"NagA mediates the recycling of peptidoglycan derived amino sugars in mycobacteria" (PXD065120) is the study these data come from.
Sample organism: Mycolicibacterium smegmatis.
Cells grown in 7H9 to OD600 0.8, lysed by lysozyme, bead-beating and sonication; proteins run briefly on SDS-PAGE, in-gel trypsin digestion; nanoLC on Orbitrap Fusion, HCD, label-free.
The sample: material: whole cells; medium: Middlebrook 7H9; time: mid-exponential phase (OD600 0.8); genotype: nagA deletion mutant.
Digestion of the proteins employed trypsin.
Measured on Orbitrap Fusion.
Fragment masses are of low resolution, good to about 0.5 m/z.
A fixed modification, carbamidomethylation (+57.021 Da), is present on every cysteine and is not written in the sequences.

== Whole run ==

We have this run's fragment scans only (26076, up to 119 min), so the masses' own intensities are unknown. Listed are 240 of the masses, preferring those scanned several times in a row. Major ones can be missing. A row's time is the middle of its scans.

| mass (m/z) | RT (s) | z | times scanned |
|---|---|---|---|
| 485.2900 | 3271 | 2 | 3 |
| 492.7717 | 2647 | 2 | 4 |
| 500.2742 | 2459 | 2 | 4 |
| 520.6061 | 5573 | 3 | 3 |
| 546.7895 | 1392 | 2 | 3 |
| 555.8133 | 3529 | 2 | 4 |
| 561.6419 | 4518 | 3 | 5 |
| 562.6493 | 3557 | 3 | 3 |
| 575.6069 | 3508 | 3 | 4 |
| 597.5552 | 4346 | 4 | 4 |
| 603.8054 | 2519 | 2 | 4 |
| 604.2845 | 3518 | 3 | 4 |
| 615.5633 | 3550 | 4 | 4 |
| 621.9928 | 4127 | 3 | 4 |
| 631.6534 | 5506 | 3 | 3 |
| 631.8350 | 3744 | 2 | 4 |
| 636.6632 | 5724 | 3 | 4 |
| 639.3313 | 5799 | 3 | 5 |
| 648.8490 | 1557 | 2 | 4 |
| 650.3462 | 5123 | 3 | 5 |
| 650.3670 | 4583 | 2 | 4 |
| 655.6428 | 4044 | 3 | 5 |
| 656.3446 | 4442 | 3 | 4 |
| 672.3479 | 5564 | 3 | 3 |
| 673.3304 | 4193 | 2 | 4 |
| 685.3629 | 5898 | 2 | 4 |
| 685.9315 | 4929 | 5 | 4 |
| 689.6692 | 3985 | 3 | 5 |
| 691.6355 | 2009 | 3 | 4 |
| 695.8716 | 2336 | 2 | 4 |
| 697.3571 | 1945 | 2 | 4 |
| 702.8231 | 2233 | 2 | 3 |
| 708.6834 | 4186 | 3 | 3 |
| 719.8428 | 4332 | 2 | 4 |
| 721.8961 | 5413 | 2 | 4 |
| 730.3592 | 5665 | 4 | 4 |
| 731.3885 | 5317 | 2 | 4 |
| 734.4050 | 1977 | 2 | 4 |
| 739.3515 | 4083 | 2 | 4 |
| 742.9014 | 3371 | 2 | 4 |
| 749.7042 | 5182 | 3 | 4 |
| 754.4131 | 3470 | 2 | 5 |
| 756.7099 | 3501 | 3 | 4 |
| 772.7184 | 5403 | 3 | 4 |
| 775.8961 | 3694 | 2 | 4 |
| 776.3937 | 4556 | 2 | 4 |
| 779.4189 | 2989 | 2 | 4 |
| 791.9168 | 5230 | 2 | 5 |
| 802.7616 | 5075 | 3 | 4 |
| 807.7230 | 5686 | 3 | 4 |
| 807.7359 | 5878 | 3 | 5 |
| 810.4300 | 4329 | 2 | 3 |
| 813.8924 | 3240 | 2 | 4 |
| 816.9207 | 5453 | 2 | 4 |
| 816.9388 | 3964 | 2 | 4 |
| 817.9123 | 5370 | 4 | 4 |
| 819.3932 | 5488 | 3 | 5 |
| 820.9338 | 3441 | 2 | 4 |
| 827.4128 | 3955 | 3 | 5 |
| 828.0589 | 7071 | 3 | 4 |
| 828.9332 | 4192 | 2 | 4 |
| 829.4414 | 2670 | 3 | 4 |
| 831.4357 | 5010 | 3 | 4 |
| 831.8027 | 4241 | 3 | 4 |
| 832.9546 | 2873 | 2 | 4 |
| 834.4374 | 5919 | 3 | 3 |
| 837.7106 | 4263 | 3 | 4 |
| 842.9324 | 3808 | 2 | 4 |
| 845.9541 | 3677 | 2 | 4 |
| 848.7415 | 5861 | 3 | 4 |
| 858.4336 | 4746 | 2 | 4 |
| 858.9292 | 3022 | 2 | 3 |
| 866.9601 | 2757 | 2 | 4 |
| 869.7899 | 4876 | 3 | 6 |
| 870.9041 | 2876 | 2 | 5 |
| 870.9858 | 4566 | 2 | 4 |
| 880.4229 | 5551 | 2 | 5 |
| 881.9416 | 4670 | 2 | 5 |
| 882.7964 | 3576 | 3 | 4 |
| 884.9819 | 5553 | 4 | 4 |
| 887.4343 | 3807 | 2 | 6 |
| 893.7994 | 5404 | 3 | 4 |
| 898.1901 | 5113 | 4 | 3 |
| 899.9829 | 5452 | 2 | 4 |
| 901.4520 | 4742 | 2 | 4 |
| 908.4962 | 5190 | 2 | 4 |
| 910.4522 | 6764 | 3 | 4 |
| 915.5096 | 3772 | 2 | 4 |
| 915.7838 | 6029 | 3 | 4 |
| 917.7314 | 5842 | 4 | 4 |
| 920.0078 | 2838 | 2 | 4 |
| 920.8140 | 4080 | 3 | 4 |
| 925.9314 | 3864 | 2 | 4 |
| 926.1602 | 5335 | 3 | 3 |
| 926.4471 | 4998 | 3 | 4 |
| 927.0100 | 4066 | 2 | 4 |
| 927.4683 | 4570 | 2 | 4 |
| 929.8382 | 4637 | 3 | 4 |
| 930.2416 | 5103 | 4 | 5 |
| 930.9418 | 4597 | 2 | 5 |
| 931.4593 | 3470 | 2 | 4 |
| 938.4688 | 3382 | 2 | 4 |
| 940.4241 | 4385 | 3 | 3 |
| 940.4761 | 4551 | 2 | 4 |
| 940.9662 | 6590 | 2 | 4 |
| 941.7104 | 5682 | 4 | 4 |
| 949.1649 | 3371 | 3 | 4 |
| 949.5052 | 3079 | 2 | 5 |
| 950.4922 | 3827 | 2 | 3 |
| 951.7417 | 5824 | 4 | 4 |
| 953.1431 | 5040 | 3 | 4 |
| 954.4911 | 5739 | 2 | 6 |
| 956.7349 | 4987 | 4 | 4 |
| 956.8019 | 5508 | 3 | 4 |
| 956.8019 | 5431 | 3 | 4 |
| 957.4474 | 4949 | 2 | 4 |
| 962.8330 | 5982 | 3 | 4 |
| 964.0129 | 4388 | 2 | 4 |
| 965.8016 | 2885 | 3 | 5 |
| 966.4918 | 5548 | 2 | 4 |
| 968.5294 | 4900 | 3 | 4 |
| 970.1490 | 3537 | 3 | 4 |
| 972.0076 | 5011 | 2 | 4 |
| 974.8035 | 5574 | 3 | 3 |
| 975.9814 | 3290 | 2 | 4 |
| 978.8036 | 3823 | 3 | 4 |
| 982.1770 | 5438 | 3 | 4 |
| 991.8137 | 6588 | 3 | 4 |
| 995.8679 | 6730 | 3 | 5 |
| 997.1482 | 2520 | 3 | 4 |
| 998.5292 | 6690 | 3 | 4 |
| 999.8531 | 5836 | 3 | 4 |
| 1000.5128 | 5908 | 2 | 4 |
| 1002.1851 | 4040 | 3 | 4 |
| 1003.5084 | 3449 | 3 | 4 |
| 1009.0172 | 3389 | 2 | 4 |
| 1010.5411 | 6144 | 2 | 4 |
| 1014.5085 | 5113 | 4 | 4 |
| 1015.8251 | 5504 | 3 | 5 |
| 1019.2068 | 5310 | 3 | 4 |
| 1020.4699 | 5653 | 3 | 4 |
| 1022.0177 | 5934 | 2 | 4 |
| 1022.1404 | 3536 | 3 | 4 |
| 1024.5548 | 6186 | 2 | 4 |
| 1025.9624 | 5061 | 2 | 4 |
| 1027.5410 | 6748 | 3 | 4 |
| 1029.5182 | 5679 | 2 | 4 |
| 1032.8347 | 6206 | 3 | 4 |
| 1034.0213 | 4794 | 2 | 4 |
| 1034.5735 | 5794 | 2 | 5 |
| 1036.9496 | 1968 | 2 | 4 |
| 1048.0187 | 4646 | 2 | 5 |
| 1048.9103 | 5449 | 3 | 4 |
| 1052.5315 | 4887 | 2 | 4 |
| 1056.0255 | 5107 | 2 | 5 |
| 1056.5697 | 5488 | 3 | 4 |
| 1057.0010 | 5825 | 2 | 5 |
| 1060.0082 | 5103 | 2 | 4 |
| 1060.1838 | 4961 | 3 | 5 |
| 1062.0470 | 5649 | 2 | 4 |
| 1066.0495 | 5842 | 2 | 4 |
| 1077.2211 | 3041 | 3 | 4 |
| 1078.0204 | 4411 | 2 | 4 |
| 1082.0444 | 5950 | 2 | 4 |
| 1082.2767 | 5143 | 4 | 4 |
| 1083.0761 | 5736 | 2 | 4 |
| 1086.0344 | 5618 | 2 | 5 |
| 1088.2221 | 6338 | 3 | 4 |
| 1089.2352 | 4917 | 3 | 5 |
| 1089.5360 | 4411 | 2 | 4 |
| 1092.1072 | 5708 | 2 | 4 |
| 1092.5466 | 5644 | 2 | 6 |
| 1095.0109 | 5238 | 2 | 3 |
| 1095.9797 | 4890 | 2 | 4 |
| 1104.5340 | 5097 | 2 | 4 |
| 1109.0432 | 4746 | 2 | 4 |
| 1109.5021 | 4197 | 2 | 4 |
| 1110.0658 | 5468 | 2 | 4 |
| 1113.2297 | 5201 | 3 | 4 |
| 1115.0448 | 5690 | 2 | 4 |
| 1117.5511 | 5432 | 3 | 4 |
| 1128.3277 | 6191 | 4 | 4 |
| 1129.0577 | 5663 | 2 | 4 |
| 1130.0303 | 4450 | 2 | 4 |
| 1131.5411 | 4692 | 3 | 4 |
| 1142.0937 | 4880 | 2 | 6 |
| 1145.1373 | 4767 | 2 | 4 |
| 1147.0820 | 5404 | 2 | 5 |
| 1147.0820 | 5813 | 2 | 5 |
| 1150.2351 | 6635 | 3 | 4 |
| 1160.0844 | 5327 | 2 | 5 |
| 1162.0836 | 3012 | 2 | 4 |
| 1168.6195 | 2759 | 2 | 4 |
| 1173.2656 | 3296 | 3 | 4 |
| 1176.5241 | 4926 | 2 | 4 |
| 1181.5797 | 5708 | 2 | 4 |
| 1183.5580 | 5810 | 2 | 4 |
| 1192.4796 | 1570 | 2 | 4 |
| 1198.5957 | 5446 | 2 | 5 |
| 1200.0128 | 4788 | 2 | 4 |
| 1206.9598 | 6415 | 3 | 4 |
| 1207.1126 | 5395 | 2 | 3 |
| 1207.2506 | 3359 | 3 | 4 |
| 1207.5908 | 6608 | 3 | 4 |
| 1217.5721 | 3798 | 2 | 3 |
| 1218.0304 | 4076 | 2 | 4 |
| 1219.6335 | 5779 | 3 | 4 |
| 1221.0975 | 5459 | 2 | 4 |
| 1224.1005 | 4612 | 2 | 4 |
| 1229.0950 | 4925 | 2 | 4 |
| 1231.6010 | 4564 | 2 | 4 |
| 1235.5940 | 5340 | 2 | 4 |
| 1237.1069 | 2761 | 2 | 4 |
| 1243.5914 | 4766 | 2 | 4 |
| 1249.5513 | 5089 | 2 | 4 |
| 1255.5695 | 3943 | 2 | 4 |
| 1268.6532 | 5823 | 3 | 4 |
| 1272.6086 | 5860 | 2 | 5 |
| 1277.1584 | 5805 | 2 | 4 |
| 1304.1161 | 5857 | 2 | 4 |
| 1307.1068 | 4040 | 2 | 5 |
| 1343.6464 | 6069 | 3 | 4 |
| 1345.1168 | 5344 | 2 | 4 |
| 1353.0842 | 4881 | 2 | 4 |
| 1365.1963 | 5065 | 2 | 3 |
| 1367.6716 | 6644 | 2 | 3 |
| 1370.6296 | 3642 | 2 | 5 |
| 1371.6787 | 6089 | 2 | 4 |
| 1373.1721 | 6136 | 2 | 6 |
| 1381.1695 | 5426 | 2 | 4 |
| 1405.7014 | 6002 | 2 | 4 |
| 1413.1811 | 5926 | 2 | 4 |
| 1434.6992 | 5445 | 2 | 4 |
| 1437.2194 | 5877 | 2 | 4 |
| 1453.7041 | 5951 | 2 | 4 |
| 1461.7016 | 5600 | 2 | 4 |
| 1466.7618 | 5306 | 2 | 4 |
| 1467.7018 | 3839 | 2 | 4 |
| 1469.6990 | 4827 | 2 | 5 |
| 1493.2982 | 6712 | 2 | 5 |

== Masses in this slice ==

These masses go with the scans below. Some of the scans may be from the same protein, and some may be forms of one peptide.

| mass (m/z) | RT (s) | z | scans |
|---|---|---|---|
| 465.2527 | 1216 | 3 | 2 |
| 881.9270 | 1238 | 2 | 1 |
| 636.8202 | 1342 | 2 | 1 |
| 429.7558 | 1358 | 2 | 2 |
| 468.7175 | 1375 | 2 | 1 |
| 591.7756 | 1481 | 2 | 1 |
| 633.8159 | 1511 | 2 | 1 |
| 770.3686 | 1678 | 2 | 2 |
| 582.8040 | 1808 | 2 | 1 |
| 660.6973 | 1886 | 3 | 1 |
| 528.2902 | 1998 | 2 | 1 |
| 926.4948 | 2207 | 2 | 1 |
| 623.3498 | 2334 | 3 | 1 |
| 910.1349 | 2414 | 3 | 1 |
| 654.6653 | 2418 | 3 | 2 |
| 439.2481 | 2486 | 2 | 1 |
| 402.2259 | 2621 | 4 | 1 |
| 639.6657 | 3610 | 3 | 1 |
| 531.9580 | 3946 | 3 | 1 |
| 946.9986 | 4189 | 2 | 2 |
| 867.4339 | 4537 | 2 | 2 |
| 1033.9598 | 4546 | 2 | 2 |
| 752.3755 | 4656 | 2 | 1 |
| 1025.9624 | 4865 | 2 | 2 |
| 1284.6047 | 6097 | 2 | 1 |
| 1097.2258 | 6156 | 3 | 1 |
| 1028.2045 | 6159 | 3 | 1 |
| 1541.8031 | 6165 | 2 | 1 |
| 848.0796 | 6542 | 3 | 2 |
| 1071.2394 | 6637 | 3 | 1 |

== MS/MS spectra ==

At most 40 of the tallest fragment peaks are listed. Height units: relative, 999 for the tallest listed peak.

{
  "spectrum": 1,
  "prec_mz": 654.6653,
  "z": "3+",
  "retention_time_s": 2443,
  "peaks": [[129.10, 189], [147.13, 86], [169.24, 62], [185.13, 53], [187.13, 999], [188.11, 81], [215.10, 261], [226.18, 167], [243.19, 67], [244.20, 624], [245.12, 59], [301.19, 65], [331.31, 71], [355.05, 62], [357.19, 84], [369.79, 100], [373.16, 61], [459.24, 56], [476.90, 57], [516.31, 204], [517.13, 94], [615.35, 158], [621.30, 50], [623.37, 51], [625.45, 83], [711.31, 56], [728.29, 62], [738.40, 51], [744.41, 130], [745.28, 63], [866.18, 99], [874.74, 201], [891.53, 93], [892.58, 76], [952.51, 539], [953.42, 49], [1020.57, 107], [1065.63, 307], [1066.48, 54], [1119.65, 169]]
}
Peak assignments:
- 147.13: y_1+ +K
- 244.20: y_2+ +P
- 331.31: y_3+ +S
- 459.24: y_4+ +Q
- 516.31: y_5+ +G
- 615.35: y_6+ +V
- 744.41: y_7+ +E
- 891.53: y_8+ +F
- 1020.57: y_9+ +E
- 1119.65: y_10+ +V
- 874.74: y_15++
- 621.30: y_16+++ +L
- 215.10: b_2+ +TL
- 129.10: y_1-H2O+
- 226.18: y_2-H2O+
- 187.13: a_2+
- 517.13: y_5+ isotope
- 745.28: y_7+ isotope
Proposed peptide: TLEENQKVEFEVGQSPK (confidence 99%)
Source protein: Probable cold shock protein A (cspA, A0R5E1)

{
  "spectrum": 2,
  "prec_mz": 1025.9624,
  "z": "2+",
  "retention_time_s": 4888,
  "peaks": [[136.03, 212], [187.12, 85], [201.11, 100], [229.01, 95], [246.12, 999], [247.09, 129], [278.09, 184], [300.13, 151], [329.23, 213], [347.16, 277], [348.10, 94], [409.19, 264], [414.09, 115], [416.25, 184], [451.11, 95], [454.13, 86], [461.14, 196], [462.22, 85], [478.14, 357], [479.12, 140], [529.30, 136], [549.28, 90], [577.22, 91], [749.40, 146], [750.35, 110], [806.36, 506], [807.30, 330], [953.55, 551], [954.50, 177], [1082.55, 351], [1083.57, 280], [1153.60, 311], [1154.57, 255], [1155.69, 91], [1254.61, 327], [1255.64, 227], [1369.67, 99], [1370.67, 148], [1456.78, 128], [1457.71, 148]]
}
Peak assignments:
- 329.23: y_3+ +GPR
- 416.25: y_4+ +S
- 529.30: y_5+ +L
- 749.40: y_7+ +GY
- 806.36: y_8+ +G
- 953.55: y_9+ +F
- 1082.55: y_10+ +E
- 1153.60: y_11+ +A
- 1254.61: y_12+ +T
- 1369.67: y_13+ +D
- 1456.78: y_14+ +S
- 246.12: b_2+ +MN
- 409.19: b_3+ +Y
- 229.01: b_2-NH3+
- 478.14: b_4-H2O+
- 577.22: b_5-H2O+
- 136.03: imm(Y)
- 807.30: y_8+ isotope
- 954.50: y_9+ isotope
- 1083.57: y_10+ isotope
- 1154.57: y_11+ isotope
- 1255.64: y_12+ isotope
Proposed peptide: MNYSVSDTAEFGGYLSGPR (confidence 99%)
Source protein: Ketol-acid reductoisomerase (NADP(+)) (ilvC, A0QUX8)

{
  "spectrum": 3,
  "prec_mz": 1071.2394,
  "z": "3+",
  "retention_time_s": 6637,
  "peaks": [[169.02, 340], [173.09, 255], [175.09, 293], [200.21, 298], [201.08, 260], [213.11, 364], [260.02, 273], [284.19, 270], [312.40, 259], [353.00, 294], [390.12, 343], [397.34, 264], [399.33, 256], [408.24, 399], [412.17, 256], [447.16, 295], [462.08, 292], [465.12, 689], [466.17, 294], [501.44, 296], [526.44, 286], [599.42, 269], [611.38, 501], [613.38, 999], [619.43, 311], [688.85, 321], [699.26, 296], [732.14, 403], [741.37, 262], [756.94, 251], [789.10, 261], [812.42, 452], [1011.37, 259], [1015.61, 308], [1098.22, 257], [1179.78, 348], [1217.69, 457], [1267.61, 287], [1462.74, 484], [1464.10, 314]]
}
Peak assignments:
- 175.09: y_1+ +R
- 611.38: y_5+
- 1179.78: y_10+
- 1462.74: y_13+ +PVS
- 732.14: y_13++
- 173.09: b_3++ +TWG
- 699.26: b_7-H2O+
- 812.42: b_8-H2O+
- 260.02: a_2+
Proposed peptide: TWGASTLIPFFGGLTSIPVSPTLQEPLPER (confidence 60%)
Source protein: Amidase (MSMEG_4381, A0R0G8), if the peptide is right

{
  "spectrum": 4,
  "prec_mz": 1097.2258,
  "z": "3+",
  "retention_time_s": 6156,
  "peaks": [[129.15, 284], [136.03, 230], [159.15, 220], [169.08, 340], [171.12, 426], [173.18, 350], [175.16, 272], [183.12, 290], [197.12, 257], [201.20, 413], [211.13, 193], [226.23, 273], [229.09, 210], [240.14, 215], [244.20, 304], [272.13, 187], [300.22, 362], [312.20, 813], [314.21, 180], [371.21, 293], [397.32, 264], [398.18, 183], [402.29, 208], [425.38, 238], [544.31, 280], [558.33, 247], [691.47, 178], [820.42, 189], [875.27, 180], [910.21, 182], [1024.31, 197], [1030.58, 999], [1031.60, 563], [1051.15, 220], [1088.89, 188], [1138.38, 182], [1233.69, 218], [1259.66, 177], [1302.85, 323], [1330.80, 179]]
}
Peak assignments:
- 244.20: y_2+ +PK
- 402.29: y_4+ +SA
- 544.31: y_6+ +AA
- 820.42: y_8+ +YI
- 1030.58: y_10+ +PI
- 171.12: b_2+ +VA
- 300.22: b_3+ +E
- 371.21: b_4+ +A
- 129.15: y_1-H2O+
- 226.23: y_2-H2O+
- 272.13: a_3+
- 136.03: imm(Y)
- 1031.60: y_10+ isotope
Proposed peptide: VAEATSGAEYHLNYLSEPVDIPIYIAASAPK (confidence 90%)
Source protein: 5,10-methylenetetrahydromethanopterin reductase (MSMEG_2456, A0QV58)

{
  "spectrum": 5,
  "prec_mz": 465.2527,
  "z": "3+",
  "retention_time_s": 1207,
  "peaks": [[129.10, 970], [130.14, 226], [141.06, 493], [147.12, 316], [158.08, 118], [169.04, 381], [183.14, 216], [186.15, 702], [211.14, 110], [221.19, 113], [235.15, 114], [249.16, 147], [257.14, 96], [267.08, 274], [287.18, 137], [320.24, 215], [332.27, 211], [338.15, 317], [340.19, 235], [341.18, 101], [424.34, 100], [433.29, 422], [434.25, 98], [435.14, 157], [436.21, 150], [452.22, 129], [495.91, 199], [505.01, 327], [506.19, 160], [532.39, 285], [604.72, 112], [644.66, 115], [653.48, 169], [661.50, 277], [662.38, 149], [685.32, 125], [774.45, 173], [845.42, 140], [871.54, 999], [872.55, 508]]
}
Peak assignments:
- 147.12: y_1+ +K
- 332.27: y_3+ +GK
- 433.29: y_4+ +T
- 532.39: y_5+ +V
- 661.50: y_6+ +E
- 221.19: y_6+++
- 774.45: y_7+ +I
- 871.54: y_8+ +P
- 505.01: y_9++ +H
- 604.72: y_11++ +AE
- 186.15: b_2+ +AN
- 257.14: b_3+ +A
- 129.10: y_1-H2O+
- 495.91: y_9-H2O++
- 169.04: b_2-NH3+
- 845.42: b_8-NH3+
- 158.08: a_2+
- 434.25: y_4+ isotope
- 662.38: y_6+ isotope
- 872.55: y_8+ isotope
Proposed peptide: ANAEHPIEVTGKK (confidence 99%)
Source protein: Ketol-acid reductoisomerase (NADP(+)) (ilvC, A0QUX8)

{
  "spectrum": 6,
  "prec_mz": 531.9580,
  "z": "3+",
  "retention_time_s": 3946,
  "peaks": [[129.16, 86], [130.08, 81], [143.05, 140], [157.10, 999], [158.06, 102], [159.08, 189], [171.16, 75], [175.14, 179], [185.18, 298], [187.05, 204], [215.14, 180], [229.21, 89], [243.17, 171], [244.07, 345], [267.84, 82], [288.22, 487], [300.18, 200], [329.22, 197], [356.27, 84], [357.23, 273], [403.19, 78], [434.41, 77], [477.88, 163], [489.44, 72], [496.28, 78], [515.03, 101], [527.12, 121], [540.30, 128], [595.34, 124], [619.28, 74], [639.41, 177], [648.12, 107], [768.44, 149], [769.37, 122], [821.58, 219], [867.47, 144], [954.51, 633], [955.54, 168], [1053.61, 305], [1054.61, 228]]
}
Peak assignments:
- 175.14: y_1+ +R
- 288.22: y_2+ +L
- 403.19: y_3+ +D
- 540.30: y_4+ +H
- 639.41: y_5+ +V
- 768.44: y_6+ +E
- 867.47: y_7+ +V
- 434.41: y_7++
- 954.51: y_8+ +S
- 477.88: y_8++
- 1053.61: y_9+ +V
- 648.12: y_12++ +AGI
- 185.18: b_2+ +AI
- 300.18: b_3+ +D
- 157.10: y_1-H2O+ or a_2+
Proposed peptide: AIDAGIVSVEVHDLR (confidence 99%)
Source protein: tRNA (guanine-N(1)-)-methyltransferase (trmD, A0QV40)

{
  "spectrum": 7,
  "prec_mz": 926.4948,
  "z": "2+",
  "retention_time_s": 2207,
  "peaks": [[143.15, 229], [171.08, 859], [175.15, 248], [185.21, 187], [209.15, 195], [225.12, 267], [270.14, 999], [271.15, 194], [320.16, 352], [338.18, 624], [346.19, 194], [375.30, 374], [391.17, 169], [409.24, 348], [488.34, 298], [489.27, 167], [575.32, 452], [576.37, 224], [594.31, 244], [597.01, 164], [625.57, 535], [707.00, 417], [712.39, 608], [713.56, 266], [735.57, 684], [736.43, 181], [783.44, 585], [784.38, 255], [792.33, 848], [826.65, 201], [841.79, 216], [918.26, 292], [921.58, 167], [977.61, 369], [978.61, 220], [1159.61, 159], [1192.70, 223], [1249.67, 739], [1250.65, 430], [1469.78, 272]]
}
Peak assignments:
- 175.15: y_1+ +R
- 375.30: y_3+ +SL
- 488.34: y_4+ +L
- 575.32: y_5+ +S
- 712.39: y_6+ +H
- 783.44: y_7+ +A
- 977.61: y_9+ +GH
- 1192.70: y_11+ +SQ
- 597.01: y_11++
- 1249.67: y_12+ +G
- 625.57: y_12++
- 707.00: y_13++ +Y
- 1469.78: y_14+ +G
- 735.57: y_14++
- 792.33: y_15++ +I
- 841.79: y_16++ +V
- 171.08: b_2+ +VA
- 270.14: b_3+ +V
- 143.15: a_2+
- 918.26: precursor-NH3++
- 576.37: y_5+ isotope
- 713.56: y_6+ isotope
- 784.38: y_7+ isotope
- 978.61: y_9+ isotope
- 1250.65: y_12+ isotope
Proposed peptide: VAVIGYGSQGHAHSLSLR (confidence 99%)
Source protein: Ketol-acid reductoisomerase (NADP(+)) (ilvC, A0QUX8)

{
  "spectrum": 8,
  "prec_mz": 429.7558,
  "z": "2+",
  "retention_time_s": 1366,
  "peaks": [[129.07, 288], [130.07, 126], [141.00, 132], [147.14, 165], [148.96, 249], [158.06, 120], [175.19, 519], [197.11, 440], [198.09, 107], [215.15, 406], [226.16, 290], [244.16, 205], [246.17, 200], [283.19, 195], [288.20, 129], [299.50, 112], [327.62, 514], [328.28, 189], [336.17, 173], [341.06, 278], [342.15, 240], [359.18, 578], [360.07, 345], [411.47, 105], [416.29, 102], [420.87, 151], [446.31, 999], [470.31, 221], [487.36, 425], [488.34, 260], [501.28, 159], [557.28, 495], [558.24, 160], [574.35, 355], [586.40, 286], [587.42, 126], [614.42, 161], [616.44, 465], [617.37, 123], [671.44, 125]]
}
Peak assignments:
- 147.14: y_1+ +K
- 416.29: y_3+ +LR
- 487.36: y_4+ +A
- 244.16: y_4++
- 616.44: y_5+ +E
- 129.07: y_1-H2O+
- 470.31: y_4-NH3+
- 215.15: a_2+
- 420.87: precursor-H2O++
- 617.37: y_5+ isotope
Proposed peptide: ELEALRK (confidence 95%)
Source protein: Ketol-acid reductoisomerase (NADP(+)) (ilvC, A0QUX8)

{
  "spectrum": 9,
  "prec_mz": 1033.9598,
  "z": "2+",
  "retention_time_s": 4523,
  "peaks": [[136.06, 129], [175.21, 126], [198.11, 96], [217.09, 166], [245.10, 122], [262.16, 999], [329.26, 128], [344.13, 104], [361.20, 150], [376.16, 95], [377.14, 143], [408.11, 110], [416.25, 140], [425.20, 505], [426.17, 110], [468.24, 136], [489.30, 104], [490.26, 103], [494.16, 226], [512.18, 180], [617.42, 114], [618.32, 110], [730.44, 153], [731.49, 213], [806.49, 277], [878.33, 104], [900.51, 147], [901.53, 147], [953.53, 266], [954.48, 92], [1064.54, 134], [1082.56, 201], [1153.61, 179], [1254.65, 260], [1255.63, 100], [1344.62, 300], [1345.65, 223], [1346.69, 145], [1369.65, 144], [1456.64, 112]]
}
Compared with scan 2, this peptide measures about 15.99 Da heavier. Recurring here: that scan's y_4+, y_8+, y_9+, y_10+, y_11+, y_12+, y_13+ and y_14+. Shifted by that mass: scan 2's b_2+ to 262.16, b_3+ to 425.20.
Peak assignments:
- 175.21: y_1+ +R
- 329.26: y_3+ +GP
- 416.25: y_4+ +S
- 806.49: y_8+
- 953.53: y_9+ +F
- 1082.56: y_10+ +E
- 1153.61: y_11+ +A
- 1254.65: y_12+ +T
- 1369.65: y_13+ +D
- 1456.64: y_14+ +S
- 262.16: b_2+ +M[Oxidation]N
- 425.20: b_3+ +Y
- 512.18: b_4+ +S
- 731.49: y_7-H2O+
- 468.24: y_9-H2O++
- 1064.54: y_10-H2O+
- 245.10: b_2-NH3+
- 408.11: b_3-NH3+
- 494.16: b_4-H2O+
- 136.06: imm(Y)
- 426.17: b_3+ isotope
- 954.48: y_9+ isotope
- 1255.63: y_12+ isotope
Proposed peptide: M[Oxidation]NYSVSDTAEFGGYLSGPR (confidence 99%)
Source protein: Ketol-acid reductoisomerase (NADP(+)) (ilvC, A0QUX8)

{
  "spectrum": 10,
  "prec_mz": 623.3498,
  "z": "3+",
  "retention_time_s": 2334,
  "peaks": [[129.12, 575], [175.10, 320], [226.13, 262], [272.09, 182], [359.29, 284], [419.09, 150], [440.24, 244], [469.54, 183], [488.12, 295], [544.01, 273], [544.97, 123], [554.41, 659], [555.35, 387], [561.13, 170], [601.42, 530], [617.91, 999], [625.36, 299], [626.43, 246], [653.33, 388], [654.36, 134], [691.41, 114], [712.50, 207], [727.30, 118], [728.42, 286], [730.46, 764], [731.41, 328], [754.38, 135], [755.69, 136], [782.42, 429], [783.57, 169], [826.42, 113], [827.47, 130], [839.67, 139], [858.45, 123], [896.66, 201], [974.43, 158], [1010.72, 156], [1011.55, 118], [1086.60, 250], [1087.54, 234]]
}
Peak assignments:
- 175.10: y_1+ +R
- 359.29: y_3+ +AL
- 601.42: y_5+ +LE
- 730.46: y_6+ +E
- 858.45: y_7+ +K
- 1086.60: y_10+ +GGN
- 544.01: y_10++
- 554.41: b_5+
- 653.33: b_6+ +V
- 782.42: b_7+ +E
- 755.69: b_14++
- 712.50: y_6-H2O+
- 129.12: a_1+
- 625.36: b_12-H2O++ or a_6+
- 654.36: b_6+ isotope
- 731.41: y_6+ isotope
- 783.57: b_7+ isotope
Proposed peptide: RLVANVEGGNKELEALR (confidence 99%)
Source protein: Ketol-acid reductoisomerase (NADP(+)) (ilvC, A0QUX8)

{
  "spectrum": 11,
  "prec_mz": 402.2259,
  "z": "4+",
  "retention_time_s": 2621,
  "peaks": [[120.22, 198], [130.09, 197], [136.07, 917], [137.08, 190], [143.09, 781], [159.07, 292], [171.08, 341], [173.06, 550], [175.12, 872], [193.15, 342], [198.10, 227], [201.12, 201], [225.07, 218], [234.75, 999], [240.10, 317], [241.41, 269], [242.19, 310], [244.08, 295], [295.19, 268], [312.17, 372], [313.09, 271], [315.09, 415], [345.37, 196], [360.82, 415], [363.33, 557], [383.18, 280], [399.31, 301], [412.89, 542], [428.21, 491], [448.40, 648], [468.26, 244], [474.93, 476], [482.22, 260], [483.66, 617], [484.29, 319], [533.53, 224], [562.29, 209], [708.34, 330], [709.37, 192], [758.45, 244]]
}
Peak assignments:
- 175.12: y_1+ +R
- 468.26: y_3+ +HR
- 234.75: y_3++
- 363.33: y_6++ +AAD
- 412.89: y_7++ +V
- 448.40: y_8++ +A
- 483.66: y_9++ +A
- 533.53: y_10++ +V
- 171.08: b_2+ +IG
- 428.21: b_5+ +DAA
- 143.09: a_2+
Proposed peptide: IGDAALVAAVAADHRR (confidence 99%)
Source protein: Molybdopterin converting factor, subunit 2 (moaE, A0R446)

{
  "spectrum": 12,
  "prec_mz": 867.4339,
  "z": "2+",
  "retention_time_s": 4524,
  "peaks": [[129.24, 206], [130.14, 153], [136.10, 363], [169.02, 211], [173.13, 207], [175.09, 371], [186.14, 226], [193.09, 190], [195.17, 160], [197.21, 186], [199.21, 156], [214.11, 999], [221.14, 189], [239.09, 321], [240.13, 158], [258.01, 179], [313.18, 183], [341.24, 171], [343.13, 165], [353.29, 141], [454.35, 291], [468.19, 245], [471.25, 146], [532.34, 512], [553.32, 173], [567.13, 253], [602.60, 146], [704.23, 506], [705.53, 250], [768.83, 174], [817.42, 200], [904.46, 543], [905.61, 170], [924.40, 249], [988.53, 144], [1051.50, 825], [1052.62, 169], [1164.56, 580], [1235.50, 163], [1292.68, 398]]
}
Peak assignments:
- 175.09: y_1+ +R
- 532.34: y_4+ +GHY
- 704.23: y_6+ +GD
- 817.42: y_7+ +L
- 904.46: y_8+ +S
- 1051.50: y_9+ +F
- 1164.56: y_10+ +L
- 1235.50: y_11+ +A
- 1292.68: y_12+ +G
- 214.11: b_2+ +VN
- 313.18: b_3+ +V
- 197.21: b_2-NH3+
- 553.32: b_6-NH3+
- 186.14: a_2+
- 471.25: a_5+
- 136.10: imm(Y)
- 905.61: y_8+ isotope
- 1052.62: y_9+ isotope
Proposed peptide: VNVEGALFSLGDGHYR (confidence 99%)
Source protein: Amidase (MSMEG_4381, A0R0G8)

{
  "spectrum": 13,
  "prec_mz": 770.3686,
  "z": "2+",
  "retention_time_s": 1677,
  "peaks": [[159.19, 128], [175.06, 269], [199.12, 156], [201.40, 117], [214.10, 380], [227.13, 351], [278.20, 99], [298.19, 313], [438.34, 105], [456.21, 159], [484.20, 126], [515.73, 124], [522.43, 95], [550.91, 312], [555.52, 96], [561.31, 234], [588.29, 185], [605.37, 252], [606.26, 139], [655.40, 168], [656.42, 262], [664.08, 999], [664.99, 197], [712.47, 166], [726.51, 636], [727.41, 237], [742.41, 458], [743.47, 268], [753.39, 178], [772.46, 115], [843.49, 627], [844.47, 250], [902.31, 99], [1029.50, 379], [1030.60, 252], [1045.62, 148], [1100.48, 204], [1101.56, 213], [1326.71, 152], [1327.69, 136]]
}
Peak assignments:
- 175.06: y_1+ +R
- 605.37: y_6+
- 742.41: y_7+ +H
- 843.49: y_8+ +T
- 1029.50: y_9+ +W
- 515.73: y_9++
- 1100.48: y_10+ +A
- 550.91: y_10++
- 1326.71: y_12+ +PE
- 664.08: y_12++
- 214.10: b_2+ +VN
- 588.29: y_6-NH3+
- 159.19: imm(W)
- 743.47: y_7+ isotope
- 844.47: y_8+ isotope
- 1030.60: y_9+ isotope
- 1327.69: y_12+ isotope
Proposed peptide: VNPEAWTHGSSAQR (confidence 99%)
Source protein: Metallopeptidase, zinc binding (MSMEG_3000, A0QWN0)

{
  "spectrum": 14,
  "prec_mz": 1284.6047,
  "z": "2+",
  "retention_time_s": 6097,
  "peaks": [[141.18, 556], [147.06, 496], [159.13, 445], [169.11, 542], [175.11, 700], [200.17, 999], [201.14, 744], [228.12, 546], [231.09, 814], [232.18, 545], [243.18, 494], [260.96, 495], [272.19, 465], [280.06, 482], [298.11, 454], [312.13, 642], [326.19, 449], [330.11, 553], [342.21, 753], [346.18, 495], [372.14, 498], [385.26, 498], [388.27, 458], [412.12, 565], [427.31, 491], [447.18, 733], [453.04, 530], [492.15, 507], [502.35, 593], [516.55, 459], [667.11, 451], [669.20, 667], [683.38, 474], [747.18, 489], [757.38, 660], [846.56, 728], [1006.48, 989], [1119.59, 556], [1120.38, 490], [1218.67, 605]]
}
Peak assignments:
- 147.06: y_1+ +K
- 502.35: y_4+ +ELI
- 846.56: y_8+
- 1006.48: y_9+ +C
- 1119.59: y_10+ +L
- 1218.67: y_11+ +V
- 342.21: b_3-H2O+
- 231.09: a_2+
Proposed peptide: EETETDLFGEQAVLCGGTEELIK (confidence 90%)
Source protein: Ketol-acid reductoisomerase (NADP(+)) (ilvC, A0QUX8)

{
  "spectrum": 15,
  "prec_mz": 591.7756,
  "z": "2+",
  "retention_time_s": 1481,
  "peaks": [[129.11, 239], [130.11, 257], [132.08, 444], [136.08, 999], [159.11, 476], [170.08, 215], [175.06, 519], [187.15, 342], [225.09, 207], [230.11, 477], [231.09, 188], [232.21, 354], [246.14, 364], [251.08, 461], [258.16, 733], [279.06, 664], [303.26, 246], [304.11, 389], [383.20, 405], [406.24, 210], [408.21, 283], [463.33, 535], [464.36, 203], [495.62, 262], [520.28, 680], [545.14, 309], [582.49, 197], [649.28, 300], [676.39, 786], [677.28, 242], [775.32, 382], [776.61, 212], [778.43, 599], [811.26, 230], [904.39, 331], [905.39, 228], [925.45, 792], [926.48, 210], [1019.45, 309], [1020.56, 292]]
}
Peak assignments:
- 175.06: y_1+ +R
- 246.14: y_2+ +A
- 383.20: y_3+ +H
- 520.28: y_4+ +H
- 649.28: y_5+ +E
- 778.43: y_6+ +E
- 925.45: y_7+ +F
- 463.33: y_7++
- 258.16: b_2+ +AW
- 230.11: a_2+
- 159.11: imm(W)
- 926.48: y_7+ isotope
Proposed peptide: AWFEEHHAR (confidence 99%)
Source protein: Cis-3-chloroacrylic acid dehalogenase, putative (MSMEG_3359, A0QXM8)

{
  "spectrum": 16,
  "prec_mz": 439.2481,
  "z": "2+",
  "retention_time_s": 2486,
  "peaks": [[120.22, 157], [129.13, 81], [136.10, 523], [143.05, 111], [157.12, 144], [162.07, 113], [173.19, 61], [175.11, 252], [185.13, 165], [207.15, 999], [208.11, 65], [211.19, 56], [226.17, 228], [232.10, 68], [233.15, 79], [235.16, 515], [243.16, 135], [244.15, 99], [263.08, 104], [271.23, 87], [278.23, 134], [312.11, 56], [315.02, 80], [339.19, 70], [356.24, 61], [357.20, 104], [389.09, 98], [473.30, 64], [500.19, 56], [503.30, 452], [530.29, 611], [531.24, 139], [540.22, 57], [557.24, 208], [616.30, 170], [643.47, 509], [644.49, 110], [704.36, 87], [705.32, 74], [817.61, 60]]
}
Peak assignments:
- 175.11: y_1+ +R
- 473.30: y_4+ +GQI
- 530.29: y_5+ +G
- 643.47: y_6+ +L
- 235.16: b_2+ +SF
- 157.12: y_1-H2O+
- 271.23: y_2-NH3+
- 207.15: a_2+
- 120.22: imm(F)
- 531.24: y_5+ isotope
- 644.49: y_6+ isotope
Proposed peptide: SFLGGQIR (confidence 99%)
Source protein: Cis-3-chloroacrylic acid dehalogenase, putative (MSMEG_3359, A0QXM8)

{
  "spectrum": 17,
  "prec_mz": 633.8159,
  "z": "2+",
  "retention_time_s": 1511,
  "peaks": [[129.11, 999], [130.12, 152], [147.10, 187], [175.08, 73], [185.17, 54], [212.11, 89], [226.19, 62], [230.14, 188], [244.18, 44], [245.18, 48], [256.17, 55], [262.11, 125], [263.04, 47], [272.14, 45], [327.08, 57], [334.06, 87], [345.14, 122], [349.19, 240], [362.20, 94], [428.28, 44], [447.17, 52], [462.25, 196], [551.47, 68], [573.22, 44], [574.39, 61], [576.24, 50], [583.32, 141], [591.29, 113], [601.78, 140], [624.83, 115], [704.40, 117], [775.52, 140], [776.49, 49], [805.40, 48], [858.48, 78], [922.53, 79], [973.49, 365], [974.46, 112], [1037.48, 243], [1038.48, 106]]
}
Peak assignments:
- 147.10: y_1+ +K
- 262.11: y_2+ +D
- 349.19: y_3+ +S
- 462.25: y_4+ +L
- 591.29: y_5+ +E
- 704.40: y_6+ +L
- 775.52: y_7+ +A
- 922.53: y_8+ +M[Oxidation]
- 1037.48: y_9+ +D
- 583.32: y_10++ +K
- 230.14: b_2+ +TK
- 345.14: b_3+ +D
- 805.40: b_7+
- 129.11: y_1-H2O+
- 244.18: y_2-H2O+
- 245.18: y_2-NH3+
- 573.22: y_5-H2O+
- 212.11: b_2-H2O+
- 327.08: b_3-H2O+
- 624.83: precursor-H2O++
- 776.49: y_7+ isotope
- 1038.48: y_9+ isotope
Proposed peptide: TKDM[Oxidation]ALELSDK (confidence 99%)
Source protein: ATP-dependent Clp protease ATP-binding subunit ClpC1 (clpC1, A0R574)

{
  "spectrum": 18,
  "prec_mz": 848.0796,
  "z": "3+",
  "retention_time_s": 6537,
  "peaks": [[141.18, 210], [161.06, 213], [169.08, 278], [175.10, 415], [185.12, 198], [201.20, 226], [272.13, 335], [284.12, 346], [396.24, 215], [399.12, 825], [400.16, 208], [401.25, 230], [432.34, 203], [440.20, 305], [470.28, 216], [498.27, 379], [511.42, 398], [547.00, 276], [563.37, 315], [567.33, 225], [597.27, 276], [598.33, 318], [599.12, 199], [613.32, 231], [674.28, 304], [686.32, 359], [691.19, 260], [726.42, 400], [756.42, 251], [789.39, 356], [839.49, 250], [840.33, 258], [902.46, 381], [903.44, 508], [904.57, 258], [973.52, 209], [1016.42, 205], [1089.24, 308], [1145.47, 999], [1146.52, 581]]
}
Peak assignments:
- 175.10: y_1+ +R
- 440.20: y_3+ +HQ
- 511.42: y_4+ +A
- 674.28: y_5+ +Y
- 789.39: y_6+ +D
- 902.46: y_7+ +L
- 973.52: y_8+ +A
- 1145.47: y_10+ +GD
- 691.19: y_19+++
- 686.32: b_7+
- 1016.42: b_20++
- 161.06: a_2+
- 1146.52: y_10+ isotope
Proposed peptide: GMPADDVVEIVTAVGDALDYAHQR (confidence 90%)
Source protein: non-specific serine/threonine protein kinase (MSMEI_5361, I7G7W9)

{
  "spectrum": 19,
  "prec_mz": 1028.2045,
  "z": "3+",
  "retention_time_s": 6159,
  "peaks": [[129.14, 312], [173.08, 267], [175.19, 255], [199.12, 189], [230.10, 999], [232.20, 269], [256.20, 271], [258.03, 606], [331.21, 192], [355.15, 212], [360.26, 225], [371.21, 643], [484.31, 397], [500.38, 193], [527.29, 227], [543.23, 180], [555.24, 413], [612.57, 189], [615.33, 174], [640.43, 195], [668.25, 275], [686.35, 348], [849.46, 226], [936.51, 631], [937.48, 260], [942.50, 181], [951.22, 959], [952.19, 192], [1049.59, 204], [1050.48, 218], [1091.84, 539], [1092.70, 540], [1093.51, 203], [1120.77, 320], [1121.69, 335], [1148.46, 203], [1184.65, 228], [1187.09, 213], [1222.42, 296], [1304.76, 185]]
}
Peak assignments:
- 175.19: y_1+ +R
- 360.26: y_4+ +GGA
- 615.33: y_7+ +AAI
- 686.35: y_8+ +A
- 849.46: y_9+ +Y
- 936.51: y_10+ +S
- 1049.59: y_11+ +L
- 1120.77: y_12+ +A
- 1304.76: y_14+ +AL
- 951.22: y_20++
- 1187.09: y_24++
- 1222.42: y_25++ +A
- 527.29: b_5+
- 640.43: b_6+ +I
- 1050.48: b_10-NH3+
- 129.14: a_2+
- 942.50: y_20-NH3++ or y_20-H2O++
- 937.48: y_10+ isotope
Proposed peptide: GVPCLIAIDQDPKGEGQALALSYAAAIGGAR (confidence 90%)
Source protein: Ketol-acid reductoisomerase (NADP(+)) (ilvC, A0QUX8)

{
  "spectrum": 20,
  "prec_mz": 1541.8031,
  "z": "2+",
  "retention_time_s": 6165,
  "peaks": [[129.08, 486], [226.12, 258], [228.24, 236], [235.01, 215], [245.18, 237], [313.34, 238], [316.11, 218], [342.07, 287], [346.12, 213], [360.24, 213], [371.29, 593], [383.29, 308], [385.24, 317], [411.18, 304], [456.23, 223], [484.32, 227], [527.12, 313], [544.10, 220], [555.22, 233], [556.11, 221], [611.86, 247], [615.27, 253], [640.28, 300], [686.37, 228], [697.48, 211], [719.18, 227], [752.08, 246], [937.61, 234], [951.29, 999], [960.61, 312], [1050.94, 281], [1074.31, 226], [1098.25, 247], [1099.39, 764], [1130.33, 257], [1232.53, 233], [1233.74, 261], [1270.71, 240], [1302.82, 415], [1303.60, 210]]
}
Same neutral mass as scan 19, at another charge and at about the same time. The peaks in common include that scan's b_5+, b_6+, y_4+, y_7+, y_8+ and y_20++.
Peak assignments:
- 360.24: y_4+
- 544.10: y_6+ +AI
- 615.27: y_7+ +A
- 686.37: y_8+ +A
- 1233.74: y_13+
- 951.29: y_20++
- 1130.33: y_23++ +DQD
- 527.12: b_5+
- 640.28: b_6+ +I
- 342.07: y_4-H2O+
- 456.23: y_5-NH3+
- 129.08: a_2+
- 226.12: a_3+
Proposed peptide: GVPCLIAIDQDPKGEGQALALSYAAAIGGAR (confidence 90%)
Source protein: Ketol-acid reductoisomerase (NADP(+)) (ilvC, A0QUX8)

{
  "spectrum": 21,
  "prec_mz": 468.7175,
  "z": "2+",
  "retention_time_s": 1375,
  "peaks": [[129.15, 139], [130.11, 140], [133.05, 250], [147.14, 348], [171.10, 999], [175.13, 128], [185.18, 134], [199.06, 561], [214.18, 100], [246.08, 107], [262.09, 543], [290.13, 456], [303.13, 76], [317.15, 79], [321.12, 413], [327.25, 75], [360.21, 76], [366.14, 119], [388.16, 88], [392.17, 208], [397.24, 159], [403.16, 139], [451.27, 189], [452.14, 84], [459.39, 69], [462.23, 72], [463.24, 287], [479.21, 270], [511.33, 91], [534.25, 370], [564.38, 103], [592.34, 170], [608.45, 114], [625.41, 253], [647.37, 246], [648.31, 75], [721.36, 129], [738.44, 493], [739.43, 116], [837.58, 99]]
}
Peak assignments:
- 175.13: y_1+ +R
- 403.16: y_3+ +LD
- 534.25: b_5+
- 647.37: b_6+ +L
- 199.06: b_2-H2O+
- 290.13: y_2+ or a_3+
- 648.31: b_6+ isotope
Proposed peptide: TDTSELDR (confidence 50%)
Source protein: ATPase (MSMEG_3596, A0QYB1), if the peptide is right

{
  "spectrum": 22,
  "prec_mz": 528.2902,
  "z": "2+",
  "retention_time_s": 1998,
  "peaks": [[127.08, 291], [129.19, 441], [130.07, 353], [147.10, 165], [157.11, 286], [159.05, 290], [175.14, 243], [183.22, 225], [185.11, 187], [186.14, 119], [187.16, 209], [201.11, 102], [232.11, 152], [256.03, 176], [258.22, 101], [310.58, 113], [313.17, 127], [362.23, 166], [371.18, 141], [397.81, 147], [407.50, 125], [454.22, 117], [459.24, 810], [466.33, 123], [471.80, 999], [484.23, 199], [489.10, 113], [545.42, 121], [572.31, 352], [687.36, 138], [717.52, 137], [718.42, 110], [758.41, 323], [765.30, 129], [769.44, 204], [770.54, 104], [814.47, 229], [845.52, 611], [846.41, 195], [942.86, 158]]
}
Peak assignments:
- 147.10: y_1+ +K
- 362.23: y_3+ +SQ
- 459.24: y_4+ +P
- 572.31: y_5+ +L
- 687.36: y_6+ +D
- 758.41: y_7+ +A
- 845.52: y_8+ +S
- 471.80: y_9++ +P
- 484.23: b_5+
- 129.19: y_1-H2O+
- 258.22: y_2-NH3+
- 466.33: b_5-H2O+
- 183.22: a_2+
- 846.41: y_8+ isotope
Proposed peptide: LPSADLPSQK (confidence 99%)
Source protein: Ribosome maturation factor RimP (rimP, A0QVM3)

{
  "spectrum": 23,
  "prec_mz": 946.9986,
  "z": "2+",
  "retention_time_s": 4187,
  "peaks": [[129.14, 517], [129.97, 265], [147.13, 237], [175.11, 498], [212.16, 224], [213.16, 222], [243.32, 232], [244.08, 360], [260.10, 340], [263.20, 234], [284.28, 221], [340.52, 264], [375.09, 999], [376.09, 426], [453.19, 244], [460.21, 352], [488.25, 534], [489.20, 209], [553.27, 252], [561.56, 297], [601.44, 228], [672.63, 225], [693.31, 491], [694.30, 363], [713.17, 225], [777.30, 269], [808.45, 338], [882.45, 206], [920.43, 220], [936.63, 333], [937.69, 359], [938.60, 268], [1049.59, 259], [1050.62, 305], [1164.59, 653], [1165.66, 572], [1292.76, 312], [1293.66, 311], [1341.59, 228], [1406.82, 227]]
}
Peak assignments:
- 175.11: y_1+ +R
- 693.31: y_6+
- 808.45: y_7+ +D
- 936.63: y_8+ +Q
- 1049.59: y_9+ +I
- 1164.59: y_10+ +D
- 1292.76: y_11+ +K
- 260.10: b_2+ +MQ
- 375.09: b_3+ +D
- 488.25: b_4+ +I
- 601.44: b_5+ +L
- 460.21: a_4+
- 937.69: precursor-H2O++
- 489.20: b_4+ isotope
- 1165.66: y_10+ isotope
- 1293.66: y_11+ isotope
Proposed peptide: MQDILKDIQDGSFVKR (confidence 99%)
Source protein: Ketol-acid reductoisomerase (NADP(+)) (ilvC, A0QUX8)

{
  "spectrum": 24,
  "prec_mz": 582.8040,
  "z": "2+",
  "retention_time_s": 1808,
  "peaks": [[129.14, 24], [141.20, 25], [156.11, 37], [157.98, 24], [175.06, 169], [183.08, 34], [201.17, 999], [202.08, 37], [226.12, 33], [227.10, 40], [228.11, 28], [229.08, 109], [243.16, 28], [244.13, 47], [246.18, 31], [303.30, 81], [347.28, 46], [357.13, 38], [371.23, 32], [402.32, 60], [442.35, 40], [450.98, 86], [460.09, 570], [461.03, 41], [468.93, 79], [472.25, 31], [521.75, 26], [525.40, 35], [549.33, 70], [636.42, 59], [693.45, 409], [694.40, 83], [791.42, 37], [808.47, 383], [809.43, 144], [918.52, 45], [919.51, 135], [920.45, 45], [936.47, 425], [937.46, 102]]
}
Compared with scan 23, the neutral mass is about 728.39 Da lighter. Shared peaks include that scan's y_1+, y_6+, y_7+ and y_8+.
Peak assignments:
- 175.06: y_1+ +R
- 303.30: y_2+ +K
- 402.32: y_3+ +V
- 549.33: y_4+ +F
- 636.42: y_5+ +S
- 693.45: y_6+ +G
- 347.28: y_6++
- 808.47: y_7+ +D
- 936.47: y_8+ +Q
- 468.93: y_8++
- 525.40: y_9++ +I
- 229.08: b_2+ +DI
- 357.13: b_3+ +Q
- 472.25: b_4+ +D
- 791.42: y_7-NH3+
- 918.52: y_8-H2O+
- 919.51: y_8-NH3+
- 201.17: a_2+
- 694.40: y_6+ isotope
- 809.43: y_7+ isotope
- 920.45: y_8-NH3+ isotope
- 937.46: y_8+ isotope
Proposed peptide: DIQDGSFVKR (confidence 99%)
Source protein: Ketol-acid reductoisomerase (NADP(+)) (ilvC, A0QUX8)

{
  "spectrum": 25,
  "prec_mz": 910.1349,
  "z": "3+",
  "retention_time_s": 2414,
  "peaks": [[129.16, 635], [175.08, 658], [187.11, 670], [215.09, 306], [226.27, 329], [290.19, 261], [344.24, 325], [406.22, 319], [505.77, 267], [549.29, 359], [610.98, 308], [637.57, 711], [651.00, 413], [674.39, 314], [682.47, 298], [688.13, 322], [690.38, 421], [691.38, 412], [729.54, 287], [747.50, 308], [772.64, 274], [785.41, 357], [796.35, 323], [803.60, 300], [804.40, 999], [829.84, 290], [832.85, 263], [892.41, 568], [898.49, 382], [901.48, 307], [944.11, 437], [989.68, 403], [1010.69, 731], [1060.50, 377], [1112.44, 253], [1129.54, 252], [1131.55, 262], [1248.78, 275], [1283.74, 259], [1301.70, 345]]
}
Peak assignments:
- 175.08: y_1+ +R
- 785.41: y_8+
- 1010.69: y_10+ +PK
- 505.77: y_10++
- 549.29: y_11++ +S
- 829.84: y_16++
- 215.09: b_2+ +TL
- 344.24: b_3+ +E
- 674.39: b_11++
- 682.47: y_14-H2O++
- 1248.78: y_23-H2O++
- 832.85: y_23-H2O+++
- 187.11: a_2+
Proposed peptide: TLEENQKVEFEVGQSPKGPQATGVR (confidence 90%)
Source protein: Probable cold shock protein A (cspA, A0R5E1)

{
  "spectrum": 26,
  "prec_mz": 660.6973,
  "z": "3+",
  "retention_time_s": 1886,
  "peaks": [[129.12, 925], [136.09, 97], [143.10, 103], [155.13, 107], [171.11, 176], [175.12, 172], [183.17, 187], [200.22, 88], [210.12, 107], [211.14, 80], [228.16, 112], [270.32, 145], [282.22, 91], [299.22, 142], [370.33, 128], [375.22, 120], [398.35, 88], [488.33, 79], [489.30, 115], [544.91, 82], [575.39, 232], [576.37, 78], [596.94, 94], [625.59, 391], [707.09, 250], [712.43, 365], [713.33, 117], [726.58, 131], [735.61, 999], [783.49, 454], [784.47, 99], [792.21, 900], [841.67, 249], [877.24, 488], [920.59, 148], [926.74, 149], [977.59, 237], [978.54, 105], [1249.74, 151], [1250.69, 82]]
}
Relative to scan 7, the neutral mass is about 128.10 Da heavier. Recurring here: scan 7's y_9+, y_11++, y_12+, y_12++, y_13++, y_14++, y_15++ and y_16++. Shifted by that mass: that scan's b_2+ to 299.22 (b_3+ here), b_3+ to 398.35 (b_4+ here).
Peak assignments:
- 175.12: y_1+ +R
- 375.22: y_3+ +SL
- 488.33: y_4+ +L
- 575.39: y_5+ +S
- 712.43: y_6+ +H
- 783.49: y_7+ +A
- 920.59: y_8+ +H
- 977.59: y_9+ +G
- 489.30: y_9++
- 596.94: y_11++ +SQ
- 1249.74: y_12+ +G
- 625.59: y_12++
- 707.09: y_13++ +Y
- 735.61: y_14++ +G
- 792.21: y_15++ +I
- 841.67: y_16++ +V
- 877.24: y_17++ +A
- 926.74: y_18++ +V
- 228.16: b_2+ +KV
- 299.22: b_3+ +A
- 398.35: b_4+ +V
- 270.32: y_2-H2O+
- 726.58: y_14-H2O++
- 210.12: b_2-H2O+
- 282.22: b_3-NH3+
- 200.22: a_2+
- 370.33: a_4+
- 136.09: imm(Y)
- 576.37: y_5+ isotope
- 713.33: y_6+ isotope
- 784.47: y_7+ isotope
- 978.54: y_9+ isotope
- 1250.69: y_12+ isotope
Proposed peptide: KVAVIGYGSQGHAHSLSLR (confidence 99%)
Source protein: Ketol-acid reductoisomerase (NADP(+)) (ilvC, A0QUX8)

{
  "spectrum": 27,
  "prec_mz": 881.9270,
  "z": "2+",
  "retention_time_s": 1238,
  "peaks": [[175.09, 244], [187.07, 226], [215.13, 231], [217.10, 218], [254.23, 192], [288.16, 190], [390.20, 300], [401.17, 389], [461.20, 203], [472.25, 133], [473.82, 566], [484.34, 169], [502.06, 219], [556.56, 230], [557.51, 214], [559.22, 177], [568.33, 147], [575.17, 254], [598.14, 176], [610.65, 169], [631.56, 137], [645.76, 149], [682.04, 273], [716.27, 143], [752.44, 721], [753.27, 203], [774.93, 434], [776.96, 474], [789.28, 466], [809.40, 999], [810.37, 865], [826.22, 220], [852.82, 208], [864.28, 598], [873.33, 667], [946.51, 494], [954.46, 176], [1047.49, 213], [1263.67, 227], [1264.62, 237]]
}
Peak assignments:
- 175.09: y_1+ +R
- 390.20: y_4+ +GGT
- 461.20: y_5+ +A
- 752.44: y_8+ +PGH
- 809.40: y_9+ +G
- 946.51: y_10+ +H
- 473.82: y_10++
- 1047.49: y_11+ +T
- 1263.67: y_13+ +DT
- 682.04: y_14++ +V
- 774.93: y_16++ +GE
- 215.13: b_2+ +LT
- 401.17: b_4+ +GE
- 716.27: b_7+ +VDT
- 954.46: b_9+ +TH
- 254.23: b_3-H2O+
- 187.07: a_2+
- 472.25: a_5+
- 873.33: precursor-H2O++
- 753.27: y_8+ isotope
Proposed peptide: LTGEVDTTHGPGHAGGTR (confidence 99%)
Source protein: ATPase (MSMEG_3596, A0QYB1)

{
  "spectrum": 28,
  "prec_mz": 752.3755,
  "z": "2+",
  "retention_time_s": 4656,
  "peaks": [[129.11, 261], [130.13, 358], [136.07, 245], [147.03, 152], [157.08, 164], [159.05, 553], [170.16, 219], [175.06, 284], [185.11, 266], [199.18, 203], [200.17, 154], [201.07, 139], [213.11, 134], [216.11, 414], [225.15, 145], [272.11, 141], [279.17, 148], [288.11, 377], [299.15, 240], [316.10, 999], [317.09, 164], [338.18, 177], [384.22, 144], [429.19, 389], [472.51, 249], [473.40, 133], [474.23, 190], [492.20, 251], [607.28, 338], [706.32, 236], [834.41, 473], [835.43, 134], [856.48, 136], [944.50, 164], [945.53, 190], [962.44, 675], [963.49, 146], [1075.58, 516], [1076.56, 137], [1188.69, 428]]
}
Peak assignments: none made
Proposed peptide: unassigned

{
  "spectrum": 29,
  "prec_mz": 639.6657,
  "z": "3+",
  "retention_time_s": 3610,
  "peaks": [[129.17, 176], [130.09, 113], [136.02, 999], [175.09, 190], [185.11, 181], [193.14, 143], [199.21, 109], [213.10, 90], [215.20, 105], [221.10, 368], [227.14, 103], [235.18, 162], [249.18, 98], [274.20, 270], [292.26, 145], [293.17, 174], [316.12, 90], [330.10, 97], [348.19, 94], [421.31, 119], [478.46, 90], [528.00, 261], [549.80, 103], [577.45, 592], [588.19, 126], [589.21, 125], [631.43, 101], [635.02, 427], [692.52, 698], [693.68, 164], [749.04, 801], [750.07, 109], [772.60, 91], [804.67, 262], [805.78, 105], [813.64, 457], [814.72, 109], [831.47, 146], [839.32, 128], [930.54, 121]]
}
Peak assignments:
- 175.09: y_1+ +R
- 478.46: y_9++
- 528.00: y_10++ +V
- 577.45: y_11++ +V
- 635.02: y_12++ +D
- 692.52: y_13++ +D
- 749.04: y_14++ +I
- 813.64: y_15++ +E
- 129.17: b_2+ +AG
- 292.26: b_3+ +Y
- 421.31: b_4+ +E
- 804.67: y_15-H2O++
- 274.20: b_3-H2O+
- 631.43: b_6-H2O+
- 136.02: imm(Y)
Proposed peptide: AGYEIDDVVVNAATRPAR (confidence 99%)
Source protein: Ribosome maturation factor RimP (rimP, A0QVM3)

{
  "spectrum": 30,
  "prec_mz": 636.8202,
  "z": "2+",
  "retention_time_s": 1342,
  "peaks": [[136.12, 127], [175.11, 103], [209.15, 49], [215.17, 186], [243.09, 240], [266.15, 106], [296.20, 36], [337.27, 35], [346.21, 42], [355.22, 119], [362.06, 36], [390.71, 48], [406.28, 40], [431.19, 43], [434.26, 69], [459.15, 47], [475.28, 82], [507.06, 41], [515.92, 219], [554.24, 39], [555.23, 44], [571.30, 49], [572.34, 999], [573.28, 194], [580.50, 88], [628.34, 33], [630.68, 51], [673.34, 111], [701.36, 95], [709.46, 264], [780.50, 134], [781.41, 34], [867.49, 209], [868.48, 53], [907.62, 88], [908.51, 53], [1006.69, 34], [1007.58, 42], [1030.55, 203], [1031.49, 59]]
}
Peak assignments:
- 175.11: y_1+ +R
- 572.34: y_5+
- 709.46: y_6+ +H
- 355.22: y_6++
- 780.50: y_7+ +A
- 867.49: y_8+ +S
- 434.26: y_8++
- 1030.55: y_9+ +Y
- 515.92: y_9++
- 580.50: y_10++ +E
- 243.09: b_2+ +LE
- 406.28: b_3+ +Y
- 701.36: b_6+ +SAH
- 554.24: y_5-H2O+
- 555.23: y_5-NH3+
- 346.21: y_6-H2O++
- 571.30: y_10-H2O++
- 215.17: a_2+
- 673.34: a_6+
- 475.28: y_4+ or b_4-H2O+
- 136.12: imm(Y)
- 573.28: y_5+ isotope
- 868.48: y_8+ isotope
- 1031.49: y_9+ isotope
Proposed peptide: LEYSAHPTAQR (confidence 99%)
Source protein: Molybdopterin converting factor, subunit 2 (moaE, A0R446)

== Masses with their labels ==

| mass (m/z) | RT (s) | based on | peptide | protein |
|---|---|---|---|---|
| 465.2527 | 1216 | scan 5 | ANAEHPIEVTGKK | ilvC |
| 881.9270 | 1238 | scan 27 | LTGEVDTTHGPGHAGGTR | ATPase (A0QYB1) |
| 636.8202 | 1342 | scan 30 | LEYSAHPTAQR | moaE |
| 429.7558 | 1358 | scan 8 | ELEALRK | ilvC |
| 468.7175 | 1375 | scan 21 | TDTSELDR (uncertain) | ATPase (A0QYB1), if the peptide is right |
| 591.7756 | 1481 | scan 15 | AWFEEHHAR | Cis-3-chloroacrylic acid dehalogenase, putative (A0QXM8) |
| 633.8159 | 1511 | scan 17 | TKDM[Oxidation]ALELSDK | clpC1 |
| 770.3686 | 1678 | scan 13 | VNPEAWTHGSSAQR | Metallopeptidase, zinc binding (A0QWN0) |
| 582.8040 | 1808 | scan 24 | DIQDGSFVKR | ilvC |
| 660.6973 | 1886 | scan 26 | KVAVIGYGSQGHAHSLSLR | ilvC |
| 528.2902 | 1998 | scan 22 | LPSADLPSQK | rimP |
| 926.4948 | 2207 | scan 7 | VAVIGYGSQGHAHSLSLR | ilvC |
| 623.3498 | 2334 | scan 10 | RLVANVEGGNKELEALR | ilvC |
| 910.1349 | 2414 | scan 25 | TLEENQKVEFEVGQSPKGPQATGVR | cspA |
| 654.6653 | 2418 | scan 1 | TLEENQKVEFEVGQSPK | cspA |
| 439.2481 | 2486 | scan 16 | SFLGGQIR | Cis-3-chloroacrylic acid dehalogenase, putative (A0QXM8) |
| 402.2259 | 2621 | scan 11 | IGDAALVAAVAADHRR | moaE |
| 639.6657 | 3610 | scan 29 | AGYEIDDVVVNAATRPAR | rimP |
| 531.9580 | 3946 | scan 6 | AIDAGIVSVEVHDLR | trmD |
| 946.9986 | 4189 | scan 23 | MQDILKDIQDGSFVKR | ilvC |
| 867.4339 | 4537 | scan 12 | VNVEGALFSLGDGHYR | Amidase (A0R0G8) |
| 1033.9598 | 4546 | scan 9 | M[Oxidation]NYSVSDTAEFGGYLSGPR | ilvC |
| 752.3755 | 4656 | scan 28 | unassigned | - |
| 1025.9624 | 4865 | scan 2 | MNYSVSDTAEFGGYLSGPR | ilvC |
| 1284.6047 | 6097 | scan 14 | EETETDLFGEQAVLCGGTEELIK | ilvC |
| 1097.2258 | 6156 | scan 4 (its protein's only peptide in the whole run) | VAEATSGAEYHLNYLSEPVDIPIYIAASAPK | 5,10-methylenetetrahydromethanopterin reductase (A0QV58) (rests on one peptide) |
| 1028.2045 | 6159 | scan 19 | GVPCLIAIDQDPKGEGQALALSYAAAIGGAR | ilvC |
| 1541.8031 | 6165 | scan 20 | GVPCLIAIDQDPKGEGQALALSYAAAIGGAR | ilvC |
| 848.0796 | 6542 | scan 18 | GMPADDVVEIVTAVGDALDYAHQR | non-specific serine/threonine protein kinase (I7G7W9) |
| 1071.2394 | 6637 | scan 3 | TWGASTLIPFFGGLTSIPVSPTLQEPLPER (uncertain) | Amidase (A0R0G8), if the peptide is right |

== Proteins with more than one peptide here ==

- Scans 1 and 25: 2 peptides of Probable cold shock protein A (cspA, A0R5E1). These scans cover residues 41-65 of its 67 residues.
- Scans 2, 5, 7, 8, 9, 10, 14, 19, 20, 23, 24 and 26: 10 peptides of Ketol-acid reductoisomerase (NADP(+)) (ilvC, A0QUX8). These scans cover residues 20-38, 147-177, 187-209, 248-266 and 276-321 of its 337 residues.
- Scans 11 and 30: 2 peptides of Molybdopterin converting factor, subunit 2 (moaE, A0R446). These scans cover residues 51-61 and 91-106 of its 142 residues.
- Scans 15 and 16: 2 peptides of Cis-3-chloroacrylic acid dehalogenase, putative (MSMEG_3359, A0QXM8). These scans cover residues 70-77 and 134-142 of its 151 residues.
- Scans 22 and 29: 2 peptides of Ribosome maturation factor RimP (rimP, A0QVM3). These scans cover residues 7-16 and 29-46 of its 181 residues.